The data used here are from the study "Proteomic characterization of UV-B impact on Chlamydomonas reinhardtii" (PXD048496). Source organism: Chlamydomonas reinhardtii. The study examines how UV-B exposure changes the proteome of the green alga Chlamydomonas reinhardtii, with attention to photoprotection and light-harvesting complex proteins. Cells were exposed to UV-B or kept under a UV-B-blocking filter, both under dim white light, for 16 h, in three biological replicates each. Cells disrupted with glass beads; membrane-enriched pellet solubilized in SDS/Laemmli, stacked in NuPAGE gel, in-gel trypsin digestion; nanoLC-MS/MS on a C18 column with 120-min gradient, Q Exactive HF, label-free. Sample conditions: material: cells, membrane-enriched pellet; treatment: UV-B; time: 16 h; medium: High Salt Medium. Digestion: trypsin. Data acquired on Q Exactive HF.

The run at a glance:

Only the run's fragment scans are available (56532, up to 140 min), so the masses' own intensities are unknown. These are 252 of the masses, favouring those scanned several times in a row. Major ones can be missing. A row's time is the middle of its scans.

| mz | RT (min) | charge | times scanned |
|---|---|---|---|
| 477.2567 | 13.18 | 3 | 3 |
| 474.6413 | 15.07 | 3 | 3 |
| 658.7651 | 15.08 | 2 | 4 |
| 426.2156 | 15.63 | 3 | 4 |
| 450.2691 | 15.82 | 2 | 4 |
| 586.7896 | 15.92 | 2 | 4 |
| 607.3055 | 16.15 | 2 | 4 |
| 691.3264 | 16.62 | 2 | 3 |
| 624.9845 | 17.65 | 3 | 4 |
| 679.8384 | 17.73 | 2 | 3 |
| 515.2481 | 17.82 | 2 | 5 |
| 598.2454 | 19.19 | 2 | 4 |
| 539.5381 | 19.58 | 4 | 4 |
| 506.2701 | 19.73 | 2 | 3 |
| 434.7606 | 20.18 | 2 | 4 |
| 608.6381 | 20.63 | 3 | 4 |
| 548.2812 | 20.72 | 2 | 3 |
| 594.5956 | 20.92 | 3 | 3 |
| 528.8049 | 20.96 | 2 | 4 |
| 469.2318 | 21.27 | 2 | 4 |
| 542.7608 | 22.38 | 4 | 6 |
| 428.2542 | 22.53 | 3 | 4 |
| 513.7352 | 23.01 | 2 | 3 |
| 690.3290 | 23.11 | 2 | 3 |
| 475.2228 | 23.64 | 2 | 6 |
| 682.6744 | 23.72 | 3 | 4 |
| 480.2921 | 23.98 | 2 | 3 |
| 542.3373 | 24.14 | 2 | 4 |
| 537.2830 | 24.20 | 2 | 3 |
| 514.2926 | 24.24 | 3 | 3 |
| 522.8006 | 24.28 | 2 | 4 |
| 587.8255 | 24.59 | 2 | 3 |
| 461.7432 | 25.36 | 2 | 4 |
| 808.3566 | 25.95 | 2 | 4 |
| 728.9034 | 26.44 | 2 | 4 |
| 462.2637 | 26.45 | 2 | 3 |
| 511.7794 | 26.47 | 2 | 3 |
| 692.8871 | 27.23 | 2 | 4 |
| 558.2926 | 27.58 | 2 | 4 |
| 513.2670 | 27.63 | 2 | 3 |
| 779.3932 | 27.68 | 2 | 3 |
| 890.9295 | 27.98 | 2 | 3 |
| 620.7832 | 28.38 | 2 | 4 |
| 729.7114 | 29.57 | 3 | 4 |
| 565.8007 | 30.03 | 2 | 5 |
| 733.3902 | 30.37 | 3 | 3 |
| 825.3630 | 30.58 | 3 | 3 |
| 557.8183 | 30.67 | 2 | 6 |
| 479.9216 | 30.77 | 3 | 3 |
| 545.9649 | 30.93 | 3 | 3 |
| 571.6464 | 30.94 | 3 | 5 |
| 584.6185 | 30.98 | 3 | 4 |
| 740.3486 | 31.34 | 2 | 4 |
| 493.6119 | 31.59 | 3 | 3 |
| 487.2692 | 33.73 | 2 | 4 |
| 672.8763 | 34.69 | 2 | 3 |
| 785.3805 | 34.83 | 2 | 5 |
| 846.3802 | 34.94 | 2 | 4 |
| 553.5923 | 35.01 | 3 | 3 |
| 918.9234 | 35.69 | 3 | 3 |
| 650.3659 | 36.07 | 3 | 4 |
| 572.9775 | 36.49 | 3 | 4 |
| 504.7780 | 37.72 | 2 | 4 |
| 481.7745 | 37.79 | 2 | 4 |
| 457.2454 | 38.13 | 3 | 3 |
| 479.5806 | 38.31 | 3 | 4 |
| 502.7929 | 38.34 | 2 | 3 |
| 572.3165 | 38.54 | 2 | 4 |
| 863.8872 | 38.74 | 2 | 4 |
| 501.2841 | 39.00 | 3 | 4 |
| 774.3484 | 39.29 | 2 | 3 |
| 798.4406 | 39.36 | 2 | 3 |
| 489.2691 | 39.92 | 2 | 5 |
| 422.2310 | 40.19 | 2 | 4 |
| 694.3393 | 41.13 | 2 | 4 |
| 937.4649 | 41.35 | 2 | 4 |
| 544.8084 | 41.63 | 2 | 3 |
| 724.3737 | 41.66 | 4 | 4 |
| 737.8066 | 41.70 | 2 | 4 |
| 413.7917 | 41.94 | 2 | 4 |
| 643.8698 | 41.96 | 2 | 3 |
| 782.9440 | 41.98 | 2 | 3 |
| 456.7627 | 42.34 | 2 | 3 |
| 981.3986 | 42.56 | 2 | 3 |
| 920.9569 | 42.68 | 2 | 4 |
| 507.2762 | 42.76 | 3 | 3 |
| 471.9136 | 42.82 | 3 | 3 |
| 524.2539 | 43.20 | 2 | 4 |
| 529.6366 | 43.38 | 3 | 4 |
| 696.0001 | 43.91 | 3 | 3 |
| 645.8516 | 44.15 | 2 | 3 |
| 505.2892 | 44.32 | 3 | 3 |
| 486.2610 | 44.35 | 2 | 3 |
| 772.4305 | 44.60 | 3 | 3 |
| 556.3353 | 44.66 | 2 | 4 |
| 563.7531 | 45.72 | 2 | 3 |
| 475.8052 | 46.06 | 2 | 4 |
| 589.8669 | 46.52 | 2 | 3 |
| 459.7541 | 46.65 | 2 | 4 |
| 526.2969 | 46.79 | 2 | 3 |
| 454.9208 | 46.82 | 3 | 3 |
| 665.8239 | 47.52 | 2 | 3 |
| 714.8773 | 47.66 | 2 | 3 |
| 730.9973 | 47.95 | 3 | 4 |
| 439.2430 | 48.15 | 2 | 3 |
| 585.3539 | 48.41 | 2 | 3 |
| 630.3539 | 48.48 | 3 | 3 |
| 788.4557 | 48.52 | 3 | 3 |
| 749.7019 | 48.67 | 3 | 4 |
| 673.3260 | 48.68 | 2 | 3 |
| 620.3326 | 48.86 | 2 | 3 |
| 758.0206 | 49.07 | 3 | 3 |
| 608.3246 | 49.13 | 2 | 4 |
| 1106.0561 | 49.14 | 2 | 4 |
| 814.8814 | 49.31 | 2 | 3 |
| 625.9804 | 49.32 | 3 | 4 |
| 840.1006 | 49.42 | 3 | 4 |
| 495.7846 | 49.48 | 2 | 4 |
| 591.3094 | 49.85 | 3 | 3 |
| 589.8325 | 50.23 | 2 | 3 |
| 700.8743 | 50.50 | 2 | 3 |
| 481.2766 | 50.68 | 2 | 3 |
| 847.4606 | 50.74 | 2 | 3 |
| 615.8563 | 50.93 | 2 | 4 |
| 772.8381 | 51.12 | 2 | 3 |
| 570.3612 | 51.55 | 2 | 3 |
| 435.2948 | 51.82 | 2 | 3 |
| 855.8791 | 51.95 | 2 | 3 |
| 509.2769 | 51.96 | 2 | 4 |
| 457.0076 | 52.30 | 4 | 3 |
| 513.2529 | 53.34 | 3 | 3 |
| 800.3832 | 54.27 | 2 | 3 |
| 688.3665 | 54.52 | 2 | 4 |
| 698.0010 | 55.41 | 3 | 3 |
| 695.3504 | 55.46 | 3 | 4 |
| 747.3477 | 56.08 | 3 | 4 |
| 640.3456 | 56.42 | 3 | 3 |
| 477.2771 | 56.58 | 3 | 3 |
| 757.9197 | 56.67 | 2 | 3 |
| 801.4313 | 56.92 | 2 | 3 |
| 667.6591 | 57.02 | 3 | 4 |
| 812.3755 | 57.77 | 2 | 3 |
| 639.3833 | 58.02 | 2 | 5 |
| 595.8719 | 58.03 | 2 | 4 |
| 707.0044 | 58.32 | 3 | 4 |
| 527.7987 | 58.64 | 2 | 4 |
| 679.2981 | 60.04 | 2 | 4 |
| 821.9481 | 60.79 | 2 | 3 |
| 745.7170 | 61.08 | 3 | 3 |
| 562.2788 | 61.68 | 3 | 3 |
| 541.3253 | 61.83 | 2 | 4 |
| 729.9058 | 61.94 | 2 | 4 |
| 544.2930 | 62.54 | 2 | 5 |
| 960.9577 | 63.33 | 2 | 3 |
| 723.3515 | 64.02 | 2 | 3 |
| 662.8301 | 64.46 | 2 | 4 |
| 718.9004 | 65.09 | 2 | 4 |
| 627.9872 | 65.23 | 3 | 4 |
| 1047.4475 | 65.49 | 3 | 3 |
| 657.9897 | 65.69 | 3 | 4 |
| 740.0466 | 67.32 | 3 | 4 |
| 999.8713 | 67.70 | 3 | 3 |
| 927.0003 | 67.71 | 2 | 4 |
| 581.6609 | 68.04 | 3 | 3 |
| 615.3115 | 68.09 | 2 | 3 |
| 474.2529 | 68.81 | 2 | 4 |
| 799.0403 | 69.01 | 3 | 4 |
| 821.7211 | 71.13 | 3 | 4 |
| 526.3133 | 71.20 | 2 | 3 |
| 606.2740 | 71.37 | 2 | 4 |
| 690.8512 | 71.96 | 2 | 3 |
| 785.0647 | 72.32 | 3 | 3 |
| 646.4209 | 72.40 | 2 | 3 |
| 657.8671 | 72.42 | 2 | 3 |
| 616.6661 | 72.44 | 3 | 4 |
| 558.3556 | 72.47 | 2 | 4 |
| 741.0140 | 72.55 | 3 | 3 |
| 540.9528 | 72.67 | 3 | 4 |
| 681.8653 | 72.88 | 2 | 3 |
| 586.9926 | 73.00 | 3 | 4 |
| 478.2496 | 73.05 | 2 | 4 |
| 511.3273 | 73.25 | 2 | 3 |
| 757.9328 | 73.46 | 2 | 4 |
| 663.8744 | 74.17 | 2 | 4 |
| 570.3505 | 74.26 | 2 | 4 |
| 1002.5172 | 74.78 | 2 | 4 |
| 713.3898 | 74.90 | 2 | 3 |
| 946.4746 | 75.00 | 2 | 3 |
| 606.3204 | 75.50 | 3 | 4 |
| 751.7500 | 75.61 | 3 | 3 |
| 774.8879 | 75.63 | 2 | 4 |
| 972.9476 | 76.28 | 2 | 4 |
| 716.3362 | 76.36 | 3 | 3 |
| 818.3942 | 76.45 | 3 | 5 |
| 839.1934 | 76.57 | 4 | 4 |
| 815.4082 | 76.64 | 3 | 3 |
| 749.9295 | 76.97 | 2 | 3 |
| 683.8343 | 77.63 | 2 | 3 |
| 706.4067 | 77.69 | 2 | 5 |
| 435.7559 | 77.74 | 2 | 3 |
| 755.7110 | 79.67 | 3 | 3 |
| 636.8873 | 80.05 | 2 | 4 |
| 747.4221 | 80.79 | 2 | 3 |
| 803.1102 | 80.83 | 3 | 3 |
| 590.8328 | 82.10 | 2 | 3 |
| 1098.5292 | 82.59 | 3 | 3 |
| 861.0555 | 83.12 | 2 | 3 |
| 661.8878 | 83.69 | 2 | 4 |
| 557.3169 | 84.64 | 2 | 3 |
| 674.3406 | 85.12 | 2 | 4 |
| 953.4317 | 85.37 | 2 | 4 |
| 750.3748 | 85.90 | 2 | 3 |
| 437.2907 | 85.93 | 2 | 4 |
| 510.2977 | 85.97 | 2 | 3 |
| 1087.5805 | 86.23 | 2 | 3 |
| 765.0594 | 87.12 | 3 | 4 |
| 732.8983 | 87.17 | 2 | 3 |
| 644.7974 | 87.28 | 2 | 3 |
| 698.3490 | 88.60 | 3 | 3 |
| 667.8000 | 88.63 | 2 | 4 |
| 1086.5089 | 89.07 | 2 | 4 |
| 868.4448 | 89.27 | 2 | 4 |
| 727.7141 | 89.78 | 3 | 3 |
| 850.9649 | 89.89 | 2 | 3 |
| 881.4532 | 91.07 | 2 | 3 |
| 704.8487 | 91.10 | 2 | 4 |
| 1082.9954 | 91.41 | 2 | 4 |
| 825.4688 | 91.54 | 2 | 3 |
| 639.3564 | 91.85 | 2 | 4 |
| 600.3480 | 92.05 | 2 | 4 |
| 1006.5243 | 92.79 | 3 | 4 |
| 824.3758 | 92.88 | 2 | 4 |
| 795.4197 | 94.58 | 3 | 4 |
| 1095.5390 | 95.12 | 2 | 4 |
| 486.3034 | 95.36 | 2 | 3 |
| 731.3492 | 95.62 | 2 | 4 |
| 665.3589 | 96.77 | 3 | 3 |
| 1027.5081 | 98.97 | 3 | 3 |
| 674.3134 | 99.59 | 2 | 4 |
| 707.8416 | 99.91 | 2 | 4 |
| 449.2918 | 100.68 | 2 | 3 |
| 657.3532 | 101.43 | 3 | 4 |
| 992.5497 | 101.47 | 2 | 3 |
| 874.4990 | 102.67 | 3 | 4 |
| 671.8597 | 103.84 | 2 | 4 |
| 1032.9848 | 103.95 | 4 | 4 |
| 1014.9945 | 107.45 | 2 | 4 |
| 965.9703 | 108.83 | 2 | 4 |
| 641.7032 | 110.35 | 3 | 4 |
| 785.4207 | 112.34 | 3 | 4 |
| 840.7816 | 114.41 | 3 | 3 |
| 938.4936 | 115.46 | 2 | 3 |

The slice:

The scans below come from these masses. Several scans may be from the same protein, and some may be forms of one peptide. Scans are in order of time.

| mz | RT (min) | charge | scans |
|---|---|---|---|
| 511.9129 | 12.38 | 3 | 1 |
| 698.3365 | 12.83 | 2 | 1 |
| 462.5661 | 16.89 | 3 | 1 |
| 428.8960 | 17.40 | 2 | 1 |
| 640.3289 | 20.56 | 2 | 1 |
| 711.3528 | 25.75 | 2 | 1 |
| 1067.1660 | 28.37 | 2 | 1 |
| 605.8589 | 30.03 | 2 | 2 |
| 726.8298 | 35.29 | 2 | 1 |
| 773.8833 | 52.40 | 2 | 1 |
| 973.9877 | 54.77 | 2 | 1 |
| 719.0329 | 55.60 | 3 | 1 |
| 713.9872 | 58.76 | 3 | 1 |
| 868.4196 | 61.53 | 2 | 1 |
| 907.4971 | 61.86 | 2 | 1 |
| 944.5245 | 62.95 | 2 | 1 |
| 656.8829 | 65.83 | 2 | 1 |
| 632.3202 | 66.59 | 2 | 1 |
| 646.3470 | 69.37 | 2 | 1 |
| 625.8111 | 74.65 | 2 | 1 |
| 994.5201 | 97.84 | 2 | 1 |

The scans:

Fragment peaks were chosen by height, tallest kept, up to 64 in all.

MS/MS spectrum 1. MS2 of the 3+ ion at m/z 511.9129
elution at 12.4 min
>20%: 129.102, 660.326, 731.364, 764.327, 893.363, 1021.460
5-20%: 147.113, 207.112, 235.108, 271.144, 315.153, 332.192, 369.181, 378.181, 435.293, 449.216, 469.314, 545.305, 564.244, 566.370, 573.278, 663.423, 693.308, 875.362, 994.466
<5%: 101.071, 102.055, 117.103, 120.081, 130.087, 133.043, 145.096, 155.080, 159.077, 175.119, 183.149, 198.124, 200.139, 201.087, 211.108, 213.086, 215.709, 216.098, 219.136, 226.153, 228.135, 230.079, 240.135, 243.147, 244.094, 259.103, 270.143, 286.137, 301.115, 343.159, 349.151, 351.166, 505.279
Candidates, best first:
  VQDAVKEAEDAC[+57.0215]AK: 99%
From: Calvin cycle protein CP12, chloroplastic (CP12, A6Q0K5)
Fragment assignments:
893.36	y8
1021.46	y9
764.33	y7
129.10	y1-H2O
564.24	y5
875.36	y8-H2O
449.22	y4
378.18	y3
147.11	y1
244.09	int(QD)
211.11	b2-NH3
228.14	b2
343.16	b3
130.09	y1-NH3
286.14	int(DAV)
201.09	int(EA)
200.14	a2
102.06	E immonium
216.10	int(QD-CO)
133.04	C(cam) immonium
101.07	Q immonium

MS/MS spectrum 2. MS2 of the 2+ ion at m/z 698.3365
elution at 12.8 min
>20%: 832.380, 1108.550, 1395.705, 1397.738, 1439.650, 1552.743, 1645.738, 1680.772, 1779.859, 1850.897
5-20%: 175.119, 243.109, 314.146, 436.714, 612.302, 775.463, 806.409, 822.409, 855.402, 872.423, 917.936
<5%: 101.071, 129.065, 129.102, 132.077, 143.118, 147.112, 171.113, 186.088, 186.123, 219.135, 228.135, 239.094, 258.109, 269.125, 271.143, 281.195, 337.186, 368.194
Candidates, best first: no confident match
Some peaks fit a peptide that may have been co-isolated: GGQAVQLSEDHVPDREAER (3+), giving y1 175.12, b3 243.11, b4 314.15, y7 872.42, y9 1108.55, y12 1439.65, y13 1552.74, y15 1779.86, y16 1850.90

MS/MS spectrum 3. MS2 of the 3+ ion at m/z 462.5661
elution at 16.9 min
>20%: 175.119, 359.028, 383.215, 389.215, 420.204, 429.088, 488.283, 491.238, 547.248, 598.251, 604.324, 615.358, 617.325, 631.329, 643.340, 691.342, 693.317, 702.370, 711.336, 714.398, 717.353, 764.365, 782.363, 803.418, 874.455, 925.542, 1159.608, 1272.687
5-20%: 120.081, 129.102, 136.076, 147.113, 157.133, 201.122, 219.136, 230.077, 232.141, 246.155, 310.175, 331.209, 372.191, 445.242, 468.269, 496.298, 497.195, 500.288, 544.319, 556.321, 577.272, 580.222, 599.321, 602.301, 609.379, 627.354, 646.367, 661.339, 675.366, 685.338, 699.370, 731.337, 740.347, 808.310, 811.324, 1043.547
Candidates, best first:
  ETHETIAIAMNR: 99%
From: glutamate synthase (ferredoxin) (CHLRE_12g514050v5, A0A2K3D3L7)
Fragment assignments:
491.24	y4
604.32	y5
598.25	b5
175.12	y1
782.36	b7
420.20	y3
693.32	b6-H2O
711.34	b6
764.37	b7-H2O
675.37	y6
445.24	y8 2+
497.20	b4

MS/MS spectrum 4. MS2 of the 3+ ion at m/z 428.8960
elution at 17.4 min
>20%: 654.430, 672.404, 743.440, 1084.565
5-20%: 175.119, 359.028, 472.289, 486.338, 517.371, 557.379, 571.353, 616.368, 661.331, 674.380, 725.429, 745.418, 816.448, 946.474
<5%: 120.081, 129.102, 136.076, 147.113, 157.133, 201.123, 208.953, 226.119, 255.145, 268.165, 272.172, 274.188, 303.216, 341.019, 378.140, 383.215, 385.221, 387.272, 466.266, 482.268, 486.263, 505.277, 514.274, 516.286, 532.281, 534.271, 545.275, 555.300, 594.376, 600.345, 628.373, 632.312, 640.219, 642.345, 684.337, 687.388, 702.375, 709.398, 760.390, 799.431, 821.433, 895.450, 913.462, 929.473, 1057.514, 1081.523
Candidates, best first:
  LPQWVENDRK: 85%
From: RIB72 protein (CHLRE_02g091700v5, Q8LKK4)
Fragment assignments:
946.47	y7
661.33	y5
760.39	y6
514.27	y4-H2O
1057.51	y8-NH3
532.28	y4
129.10	y1-H2O
147.11	y1
303.22	y2
Probable co-eluting peptide: VTPAVVIR (2+), giving y1 175.12, b2 201.12, y3 387.27, y4 486.34, y5 557.38, y6 654.43

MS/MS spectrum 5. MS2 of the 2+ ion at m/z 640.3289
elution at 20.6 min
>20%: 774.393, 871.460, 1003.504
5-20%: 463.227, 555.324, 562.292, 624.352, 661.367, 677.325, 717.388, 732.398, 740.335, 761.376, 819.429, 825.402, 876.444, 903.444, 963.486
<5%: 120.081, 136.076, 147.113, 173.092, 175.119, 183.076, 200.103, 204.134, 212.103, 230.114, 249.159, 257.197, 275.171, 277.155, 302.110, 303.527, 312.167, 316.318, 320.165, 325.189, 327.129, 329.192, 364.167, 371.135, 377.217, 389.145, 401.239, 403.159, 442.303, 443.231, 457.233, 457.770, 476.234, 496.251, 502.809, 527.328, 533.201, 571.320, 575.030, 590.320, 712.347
Candidates, best first:
  LYTQPSFNPGR: 85%
From: SET domain-containing protein (CHLRE_16g664000v5, A0A2K3CTQ7)
Fragment assignments:
774.39	y7
1003.50	y9
677.33	y6
175.12	y1
249.16	a2
136.08	Y immonium
443.23	y4
120.08	F immonium
329.19	y3
277.16	b2
230.11	int(TQ)
312.17	y3-NH3
212.10	int(NP)

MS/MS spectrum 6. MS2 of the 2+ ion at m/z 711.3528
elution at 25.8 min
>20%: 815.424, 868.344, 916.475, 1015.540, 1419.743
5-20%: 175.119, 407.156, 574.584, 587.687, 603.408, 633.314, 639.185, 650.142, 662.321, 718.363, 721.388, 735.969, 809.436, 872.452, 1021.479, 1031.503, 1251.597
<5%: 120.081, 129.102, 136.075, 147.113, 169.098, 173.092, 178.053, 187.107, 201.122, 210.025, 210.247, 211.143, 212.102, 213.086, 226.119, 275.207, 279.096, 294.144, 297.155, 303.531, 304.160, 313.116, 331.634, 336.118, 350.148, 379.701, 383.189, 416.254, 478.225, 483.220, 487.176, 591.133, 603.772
Candidates, best first:
  AGYDVTPLTAEER: 90%
From: Peptide-methionine (R)-S-oxide reductase (CHLRE_03g195850v5, A0A2K3DYQ7)
Fragment assignments:
815.42	y7
916.48	y8
1015.54	y9
718.36	y6
407.16	b4
175.12	y1
136.08	Y immonium
336.12	int(GYD)
279.10	int(YD)
304.16	y2
201.12	int(VT)
173.09	int(TA)
211.14	int(PL)

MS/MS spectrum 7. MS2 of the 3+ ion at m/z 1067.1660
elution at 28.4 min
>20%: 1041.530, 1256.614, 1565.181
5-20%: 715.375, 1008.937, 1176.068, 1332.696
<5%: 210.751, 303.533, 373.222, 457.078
Candidates, best first:
  YPFKPDTPPEGGSGGGGAAAEGSAPQTPDLSGAR: 60%
From: AAA+ ATPase domain-containing protein (CHLRE_07g352350v5, A0A2K3DLF7), if the peptide is right
Fragment assignments:
1041.53	y10
1256.61	y13
1176.07	y27 2+
715.38	y7
373.22	int(PFK)

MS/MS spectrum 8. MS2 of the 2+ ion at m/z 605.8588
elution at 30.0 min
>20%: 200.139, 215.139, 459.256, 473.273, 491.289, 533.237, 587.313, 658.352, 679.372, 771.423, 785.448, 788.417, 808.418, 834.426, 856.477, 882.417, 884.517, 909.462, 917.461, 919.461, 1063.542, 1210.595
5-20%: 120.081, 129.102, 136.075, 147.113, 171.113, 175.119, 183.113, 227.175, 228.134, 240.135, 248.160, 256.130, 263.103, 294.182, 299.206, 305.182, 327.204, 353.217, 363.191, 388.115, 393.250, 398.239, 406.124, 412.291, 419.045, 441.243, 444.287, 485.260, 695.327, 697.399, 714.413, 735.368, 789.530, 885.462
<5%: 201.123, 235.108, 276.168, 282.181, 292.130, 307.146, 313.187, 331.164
Candidates, best first:
  IGGVLLAGAPGTGK: 99%
From: AAA+ ATPase domain-containing protein (CHLRE_07g352350v5, A0A2K3DLF7)
Fragment assignments:
459.26	y5
658.35	y8
587.31	y7
884.52	y10
200.14	a3
327.20	b4
299.21	a4
441.24	y5-H2O
228.13	b3
129.10	y1-H2O
147.11	y1
256.13	int(PGT)
171.11	b2
305.18	y3
313.19	int(LAGA)
Probable co-eluting peptide: FGPTEEYIVR (2+), giving y1 175.12, y5 679.37, y6 808.42, y7 909.46, y9 1063.54

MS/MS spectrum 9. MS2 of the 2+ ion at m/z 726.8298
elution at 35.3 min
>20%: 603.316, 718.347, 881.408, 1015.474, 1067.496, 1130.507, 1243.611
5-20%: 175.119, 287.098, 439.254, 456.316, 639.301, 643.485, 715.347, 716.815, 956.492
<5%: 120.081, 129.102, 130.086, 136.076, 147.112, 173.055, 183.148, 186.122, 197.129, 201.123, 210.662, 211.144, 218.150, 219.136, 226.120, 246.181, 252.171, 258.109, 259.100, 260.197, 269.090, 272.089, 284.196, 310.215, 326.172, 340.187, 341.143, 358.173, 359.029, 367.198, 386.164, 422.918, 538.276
Candidates, best first:
  N[+0.9840]GNVWYDVNNTR: 95%
From: Uncharacterized protein (CHLRE_09g406600v5, A8J7S1)
Fragment assignments:
1067.50	y8
881.41	y7
718.35	y6
603.32	y5
287.10	b3
175.12	y1
358.17	a4
136.08	Y immonium
386.16	b4
269.09	b3-H2O
259.10	a3
173.06	b2

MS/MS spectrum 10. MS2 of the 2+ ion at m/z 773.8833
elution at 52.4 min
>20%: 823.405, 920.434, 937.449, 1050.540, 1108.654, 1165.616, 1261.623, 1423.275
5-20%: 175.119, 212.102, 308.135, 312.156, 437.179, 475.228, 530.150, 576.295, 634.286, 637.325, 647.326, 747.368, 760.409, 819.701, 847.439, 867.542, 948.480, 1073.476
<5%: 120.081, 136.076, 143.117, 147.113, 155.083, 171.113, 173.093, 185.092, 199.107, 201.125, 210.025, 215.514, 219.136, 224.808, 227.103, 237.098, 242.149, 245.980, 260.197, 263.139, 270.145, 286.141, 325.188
Candidates, best first:
  AVDPNINWYEVAR: 99%
From: AAA+ ATPase domain-containing protein (CHLRE_07g352350v5, A0A2K3DLF7)
Fragment assignments:
937.45	y7
1261.62	y10
1050.54	y8
823.41	y6
920.43	y7-NH3
637.33	y5
212.10	int(PN)
312.16	int(VDP)
175.12	y1
171.11	b2
286.14	b3
143.12	a2
136.08	Y immonium
325.19	int(PNI)

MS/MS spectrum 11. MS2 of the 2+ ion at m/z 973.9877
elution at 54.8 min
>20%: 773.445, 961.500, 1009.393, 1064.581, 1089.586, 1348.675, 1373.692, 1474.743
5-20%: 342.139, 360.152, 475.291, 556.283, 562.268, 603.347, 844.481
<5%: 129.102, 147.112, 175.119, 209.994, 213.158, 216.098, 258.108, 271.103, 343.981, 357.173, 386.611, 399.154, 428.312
Candidates, best first:
  SGSGALTGDDLEAGLQSAGLK: 90%
From: RIB72 protein (CHLRE_02g091700v5, Q8LKK4)
Fragment assignments:
1474.74	y15
1373.69	y14
773.45	y8
844.48	y9
603.35	y6
342.14	b5-H2O
556.28	b7-H2O
475.29	y5
360.15	b5
216.10	int(QS)
258.11	int(EAG)
271.10	b4-H2O
147.11	y1
129.10	y1-H2O

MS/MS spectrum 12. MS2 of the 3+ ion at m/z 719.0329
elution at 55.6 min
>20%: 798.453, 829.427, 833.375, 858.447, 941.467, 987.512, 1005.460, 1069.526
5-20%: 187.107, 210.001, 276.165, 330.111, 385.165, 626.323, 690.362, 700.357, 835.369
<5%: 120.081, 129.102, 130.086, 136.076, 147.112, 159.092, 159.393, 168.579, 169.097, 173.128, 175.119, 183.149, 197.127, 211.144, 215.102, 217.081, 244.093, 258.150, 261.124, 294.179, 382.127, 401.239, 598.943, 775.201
Candidates, best first:
  SDRGPISIDQVEPAAAIMER: 90%
From: glutamate synthase (ferredoxin) (CHLRE_12g514050v5, A0A2K3D3L7)
Fragment assignments:
858.45	y8
941.47	b9
1069.53	b10
626.32	b6
690.36	y6
175.12	y1
169.10	int(PA)
244.09	int(DQ)
183.15	int(PI-CO)
211.14	int(PI)

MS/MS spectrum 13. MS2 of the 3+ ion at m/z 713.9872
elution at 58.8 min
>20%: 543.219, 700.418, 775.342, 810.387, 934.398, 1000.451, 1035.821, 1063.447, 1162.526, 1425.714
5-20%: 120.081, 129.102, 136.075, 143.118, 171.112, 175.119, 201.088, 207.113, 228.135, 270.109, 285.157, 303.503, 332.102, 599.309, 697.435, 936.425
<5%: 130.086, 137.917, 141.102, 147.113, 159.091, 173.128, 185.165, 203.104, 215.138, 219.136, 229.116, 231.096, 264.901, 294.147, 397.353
Candidates, best first:
  VAESFGC[+57.0215]NLVEGVMSHEM[+15.9949]K: 70%
  VAESFGC[+57.0215]NLVEGVM[+15.9949]SHEMK: 20%
From: Peptidase M24 domain-containing protein (CHLRE_13g604650v5, A8JAW4)
Fragment assignments (top candidate):
543.22	y4-NH3
1162.53	y10
1063.45	y9
775.34	y13 2+
171.11	b2
332.10	int(GC[+57.0215]N)
143.12	a2
120.08	F immonium
129.10	y1-H2O
228.14	int(NL)
201.09	int(AE)
294.15	y2
147.11	y1
229.12	int(VE)
130.09	y1-NH3

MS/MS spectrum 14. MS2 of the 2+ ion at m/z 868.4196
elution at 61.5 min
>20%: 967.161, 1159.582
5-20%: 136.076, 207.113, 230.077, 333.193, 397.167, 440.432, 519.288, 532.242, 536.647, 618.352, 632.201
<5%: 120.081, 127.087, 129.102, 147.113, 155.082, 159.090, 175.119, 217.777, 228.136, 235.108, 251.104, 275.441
Candidates, best first:
  AYDNLYSYQVSVWK: 90%
From: Uncharacterized protein (CHLRE_09g406600v5, A8J7S1)
Fragment assignments:
1159.58	y9
519.29	y4
618.35	y5
333.19	y2
207.11	a2
230.08	int(DN)
136.08	Y immonium
235.11	b2
251.10	int(YS)
228.14	int(NL)
129.10	y1-H2O
147.11	y1
159.09	W immonium

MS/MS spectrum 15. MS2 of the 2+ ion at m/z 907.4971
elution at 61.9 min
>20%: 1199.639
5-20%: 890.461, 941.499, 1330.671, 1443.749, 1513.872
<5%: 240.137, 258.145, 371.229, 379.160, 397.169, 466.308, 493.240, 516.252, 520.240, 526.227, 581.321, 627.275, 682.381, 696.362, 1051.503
Candidates, best first:
  GTVLLMPNGSSIITSAPR: 60%
From: Peptidase M24 domain-containing protein (CHLRE_13g604650v5, A8JAW4), if the peptide is right
Fragment assignments:
1199.64	y12
1443.75	y14
1330.67	y13
371.23	b4
466.31	b5-H2O
258.15	b3
240.14	b3-H2O

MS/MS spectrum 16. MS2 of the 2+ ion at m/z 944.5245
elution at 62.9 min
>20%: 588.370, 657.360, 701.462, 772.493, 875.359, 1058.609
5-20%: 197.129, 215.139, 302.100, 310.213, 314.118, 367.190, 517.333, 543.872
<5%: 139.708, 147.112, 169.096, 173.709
Candidates, best first:
  ITLASQSEGAGTALAGSLLK: 90%
From: SET domain-containing protein (CHLRE_16g664000v5, A0A2K3CTQ7)
Fragment assignments:
1058.61	y12
772.49	y8
588.37	y6
310.21	b3-H2O
517.33	y5
215.14	b2
197.13	b2-H2O
147.11	y1

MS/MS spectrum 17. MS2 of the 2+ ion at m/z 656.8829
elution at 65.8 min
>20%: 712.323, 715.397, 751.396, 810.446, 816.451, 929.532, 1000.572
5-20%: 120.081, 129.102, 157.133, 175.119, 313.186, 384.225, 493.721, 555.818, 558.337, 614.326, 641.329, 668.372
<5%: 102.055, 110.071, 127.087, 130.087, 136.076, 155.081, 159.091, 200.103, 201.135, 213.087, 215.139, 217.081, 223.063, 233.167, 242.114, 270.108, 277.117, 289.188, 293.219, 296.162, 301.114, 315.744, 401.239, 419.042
Candidates, best first:
  ALQALTQALLDR: 90%
From: AAA+ ATPase domain-containing protein (CHLRE_07g352350v5, A0A2K3DLF7)
Fragment assignments:
816.45	y7
1000.57	y9
929.53	y8
715.40	y6
555.82	y10-H2O 2+
175.12	y1
313.19	b3
384.23	b4
157.13	a2
296.16	b3-NH3
200.10	int(QA)
215.14	int(LT)

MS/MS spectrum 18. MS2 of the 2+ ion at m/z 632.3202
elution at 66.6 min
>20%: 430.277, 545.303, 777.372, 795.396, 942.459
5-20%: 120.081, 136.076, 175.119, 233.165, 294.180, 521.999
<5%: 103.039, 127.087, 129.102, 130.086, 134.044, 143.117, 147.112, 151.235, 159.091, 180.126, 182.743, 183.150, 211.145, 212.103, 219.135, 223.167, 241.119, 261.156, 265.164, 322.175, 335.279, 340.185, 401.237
Candidates, best first:
  [-17.0265]-QPIFYSDIAAR: 95%
From: Uncharacterized protein (CHLRE_12g486050v5, A0A2K3D2E9)
Fragment assignments:
795.40	y7
942.46	y8
430.28	y4
545.30	y5
120.08	F immonium
136.08	Y immonium
294.18	a3
175.12	y1
322.18	b3
211.15	int(PI)
183.15	int(PI-CO)

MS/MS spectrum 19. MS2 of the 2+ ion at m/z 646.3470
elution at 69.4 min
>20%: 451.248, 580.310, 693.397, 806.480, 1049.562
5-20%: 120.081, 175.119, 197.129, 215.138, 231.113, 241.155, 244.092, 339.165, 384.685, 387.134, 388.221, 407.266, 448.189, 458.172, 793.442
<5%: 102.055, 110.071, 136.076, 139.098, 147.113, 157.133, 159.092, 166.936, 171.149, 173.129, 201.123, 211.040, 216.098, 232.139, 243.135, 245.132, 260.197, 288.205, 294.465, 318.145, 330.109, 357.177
Candidates, best first:
  EINEIIEYLR: 99%
From: AAA+ ATPase domain-containing protein (CHLRE_07g352350v5, A0A2K3DLF7)
Fragment assignments:
1049.56	y8
693.40	y5
806.48	y6
580.31	y4
215.14	a2
175.12	y1
244.09	int(NE)
339.17	b3-H2O
357.18	b3
243.14	b2
288.21	y2
136.08	Y immonium
216.10	int(NE-CO)
102.06	a1

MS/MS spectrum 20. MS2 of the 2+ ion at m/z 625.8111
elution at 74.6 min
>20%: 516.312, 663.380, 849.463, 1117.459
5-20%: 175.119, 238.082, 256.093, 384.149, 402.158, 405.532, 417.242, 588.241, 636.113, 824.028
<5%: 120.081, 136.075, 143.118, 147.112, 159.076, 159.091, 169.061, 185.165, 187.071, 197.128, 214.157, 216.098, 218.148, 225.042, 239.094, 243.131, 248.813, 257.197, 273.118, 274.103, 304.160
Candidates, best first:
  [+27.9949]-GTSQWFVLER: 90%
From: Uncharacterized protein (CHLRE_09g406600v5, A8J7S1)
Fragment assignments:
849.46	y6
663.38	y5
516.31	y4
417.24	y3
175.12	y1
588.24	b5
256.09	b3-H2O
402.16	b4
384.15	b4-H2O
216.10	int(SQ)
304.16	y2
120.08	F immonium
187.07	b2
159.09	W immonium
274.10	b3
169.06	b2-H2O
159.08	a2

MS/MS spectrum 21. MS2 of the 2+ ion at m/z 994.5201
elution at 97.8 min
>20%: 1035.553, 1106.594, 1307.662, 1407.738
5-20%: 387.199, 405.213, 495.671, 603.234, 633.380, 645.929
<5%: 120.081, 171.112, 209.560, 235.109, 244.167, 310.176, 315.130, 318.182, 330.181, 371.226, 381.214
Candidates, best first:
  AVFSLVNSAFATM[+15.9949]PFTLR: 60%
From: Peptidase M24 domain-containing protein (CHLRE_13g604650v5, A8JAW4), if the peptide is right
Fragment assignments:
1106.59	y10-CH4SO
633.38	y5
405.21	b4
387.20	b4-H2O
318.18	b3
120.08	F immonium
171.11	b2

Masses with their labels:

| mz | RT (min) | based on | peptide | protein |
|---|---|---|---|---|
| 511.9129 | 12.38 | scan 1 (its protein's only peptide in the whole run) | VQDAVKEAEDAC[+57.0215]AK | CP12 (rests on one peptide) |
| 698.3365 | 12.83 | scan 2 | unknown | - |
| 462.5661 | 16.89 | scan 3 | ETHETIAIAMNR | glutamate synthase (ferredoxin) (A0A2K3D3L7) |
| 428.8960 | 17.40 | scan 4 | LPQWVENDRK | RIB72 protein (Q8LKK4) |
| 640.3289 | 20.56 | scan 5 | LYTQPSFNPGR | SET domain-containing protein (A0A2K3CTQ7) |
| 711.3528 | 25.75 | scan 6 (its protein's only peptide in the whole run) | AGYDVTPLTAEER | Peptide-methionine (R)-S-oxide reductase (A0A2K3DYQ7) (rests on one peptide) |
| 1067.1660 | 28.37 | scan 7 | YPFKPDTPPEGGSGGGGAAAEGSAPQTPDLSGAR (uncertain) | AAA+ ATPase domain-containing protein (A0A2K3DLF7), if the peptide is right |
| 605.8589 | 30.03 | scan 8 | IGGVLLAGAPGTGK | AAA+ ATPase domain-containing protein (A0A2K3DLF7) |
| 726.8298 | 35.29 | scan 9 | N[+0.9840]GNVWYDVNNTR | Uncharacterized protein (A8J7S1) |
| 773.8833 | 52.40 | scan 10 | AVDPNINWYEVAR | AAA+ ATPase domain-containing protein (A0A2K3DLF7) |
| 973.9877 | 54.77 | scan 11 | SGSGALTGDDLEAGLQSAGLK | RIB72 protein (Q8LKK4) |
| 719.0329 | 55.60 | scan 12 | SDRGPISIDQVEPAAAIMER | glutamate synthase (ferredoxin) (A0A2K3D3L7) |
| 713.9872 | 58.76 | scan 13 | VAESFGC[+57.0215]NLVEGVMSHEM[+15.9949]K (site uncertain) | Peptidase M24 domain-containing protein (A8JAW4) |
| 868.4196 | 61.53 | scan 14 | AYDNLYSYQVSVWK | Uncharacterized protein (A8J7S1) |
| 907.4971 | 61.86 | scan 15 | GTVLLMPNGSSIITSAPR (uncertain) | Peptidase M24 domain-containing protein (A8JAW4), if the peptide is right |
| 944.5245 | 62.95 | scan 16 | ITLASQSEGAGTALAGSLLK | SET domain-containing protein (A0A2K3CTQ7) |
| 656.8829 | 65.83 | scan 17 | ALQALTQALLDR | AAA+ ATPase domain-containing protein (A0A2K3DLF7) |
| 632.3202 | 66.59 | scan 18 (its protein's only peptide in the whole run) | [-17.0265]-QPIFYSDIAAR | Uncharacterized protein (A0A2K3D2E9) (rests on one peptide) |
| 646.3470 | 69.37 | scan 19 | EINEIIEYLR | AAA+ ATPase domain-containing protein (A0A2K3DLF7) |
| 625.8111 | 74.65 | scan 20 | [+27.9949]-GTSQWFVLER | Uncharacterized protein (A8J7S1) |
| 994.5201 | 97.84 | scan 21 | AVFSLVNSAFATM[+15.9949]PFTLR (uncertain) | Peptidase M24 domain-containing protein (A8JAW4), if the peptide is right |

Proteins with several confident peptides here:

- Scans 3 and 12: 2 peptides of glutamate synthase (ferredoxin) (CHLRE_12g514050v5, A0A2K3D3L7). These scans cover residues 957-976 and 990-1001 of its 1629 residues.
- Scans 4 and 11: 2 peptides of RIB72 protein (CHLRE_02g091700v5, Q8LKK4). These scans cover residues 85-94 and 583-603 of its 635 residues.
- Scans 5 and 16: 2 peptides of SET domain-containing protein (CHLRE_16g664000v5, A0A2K3CTQ7). These scans cover residues 33-43 and 492-511 of its 527 residues.
- Scans 8, 10, 17 and 19: 4 peptides of AAA+ ATPase domain-containing protein (CHLRE_07g352350v5, A0A2K3DLF7). These scans cover residues 484-493, 506-519, 658-670 and 927-938 of its 1058 residues. Scan 7 may belong here too.
- Scans 9, 14 and 20: 3 peptides of Uncharacterized protein (CHLRE_09g406600v5, A8J7S1). These scans cover residues 255-268 and 272-293 of its 354 residues.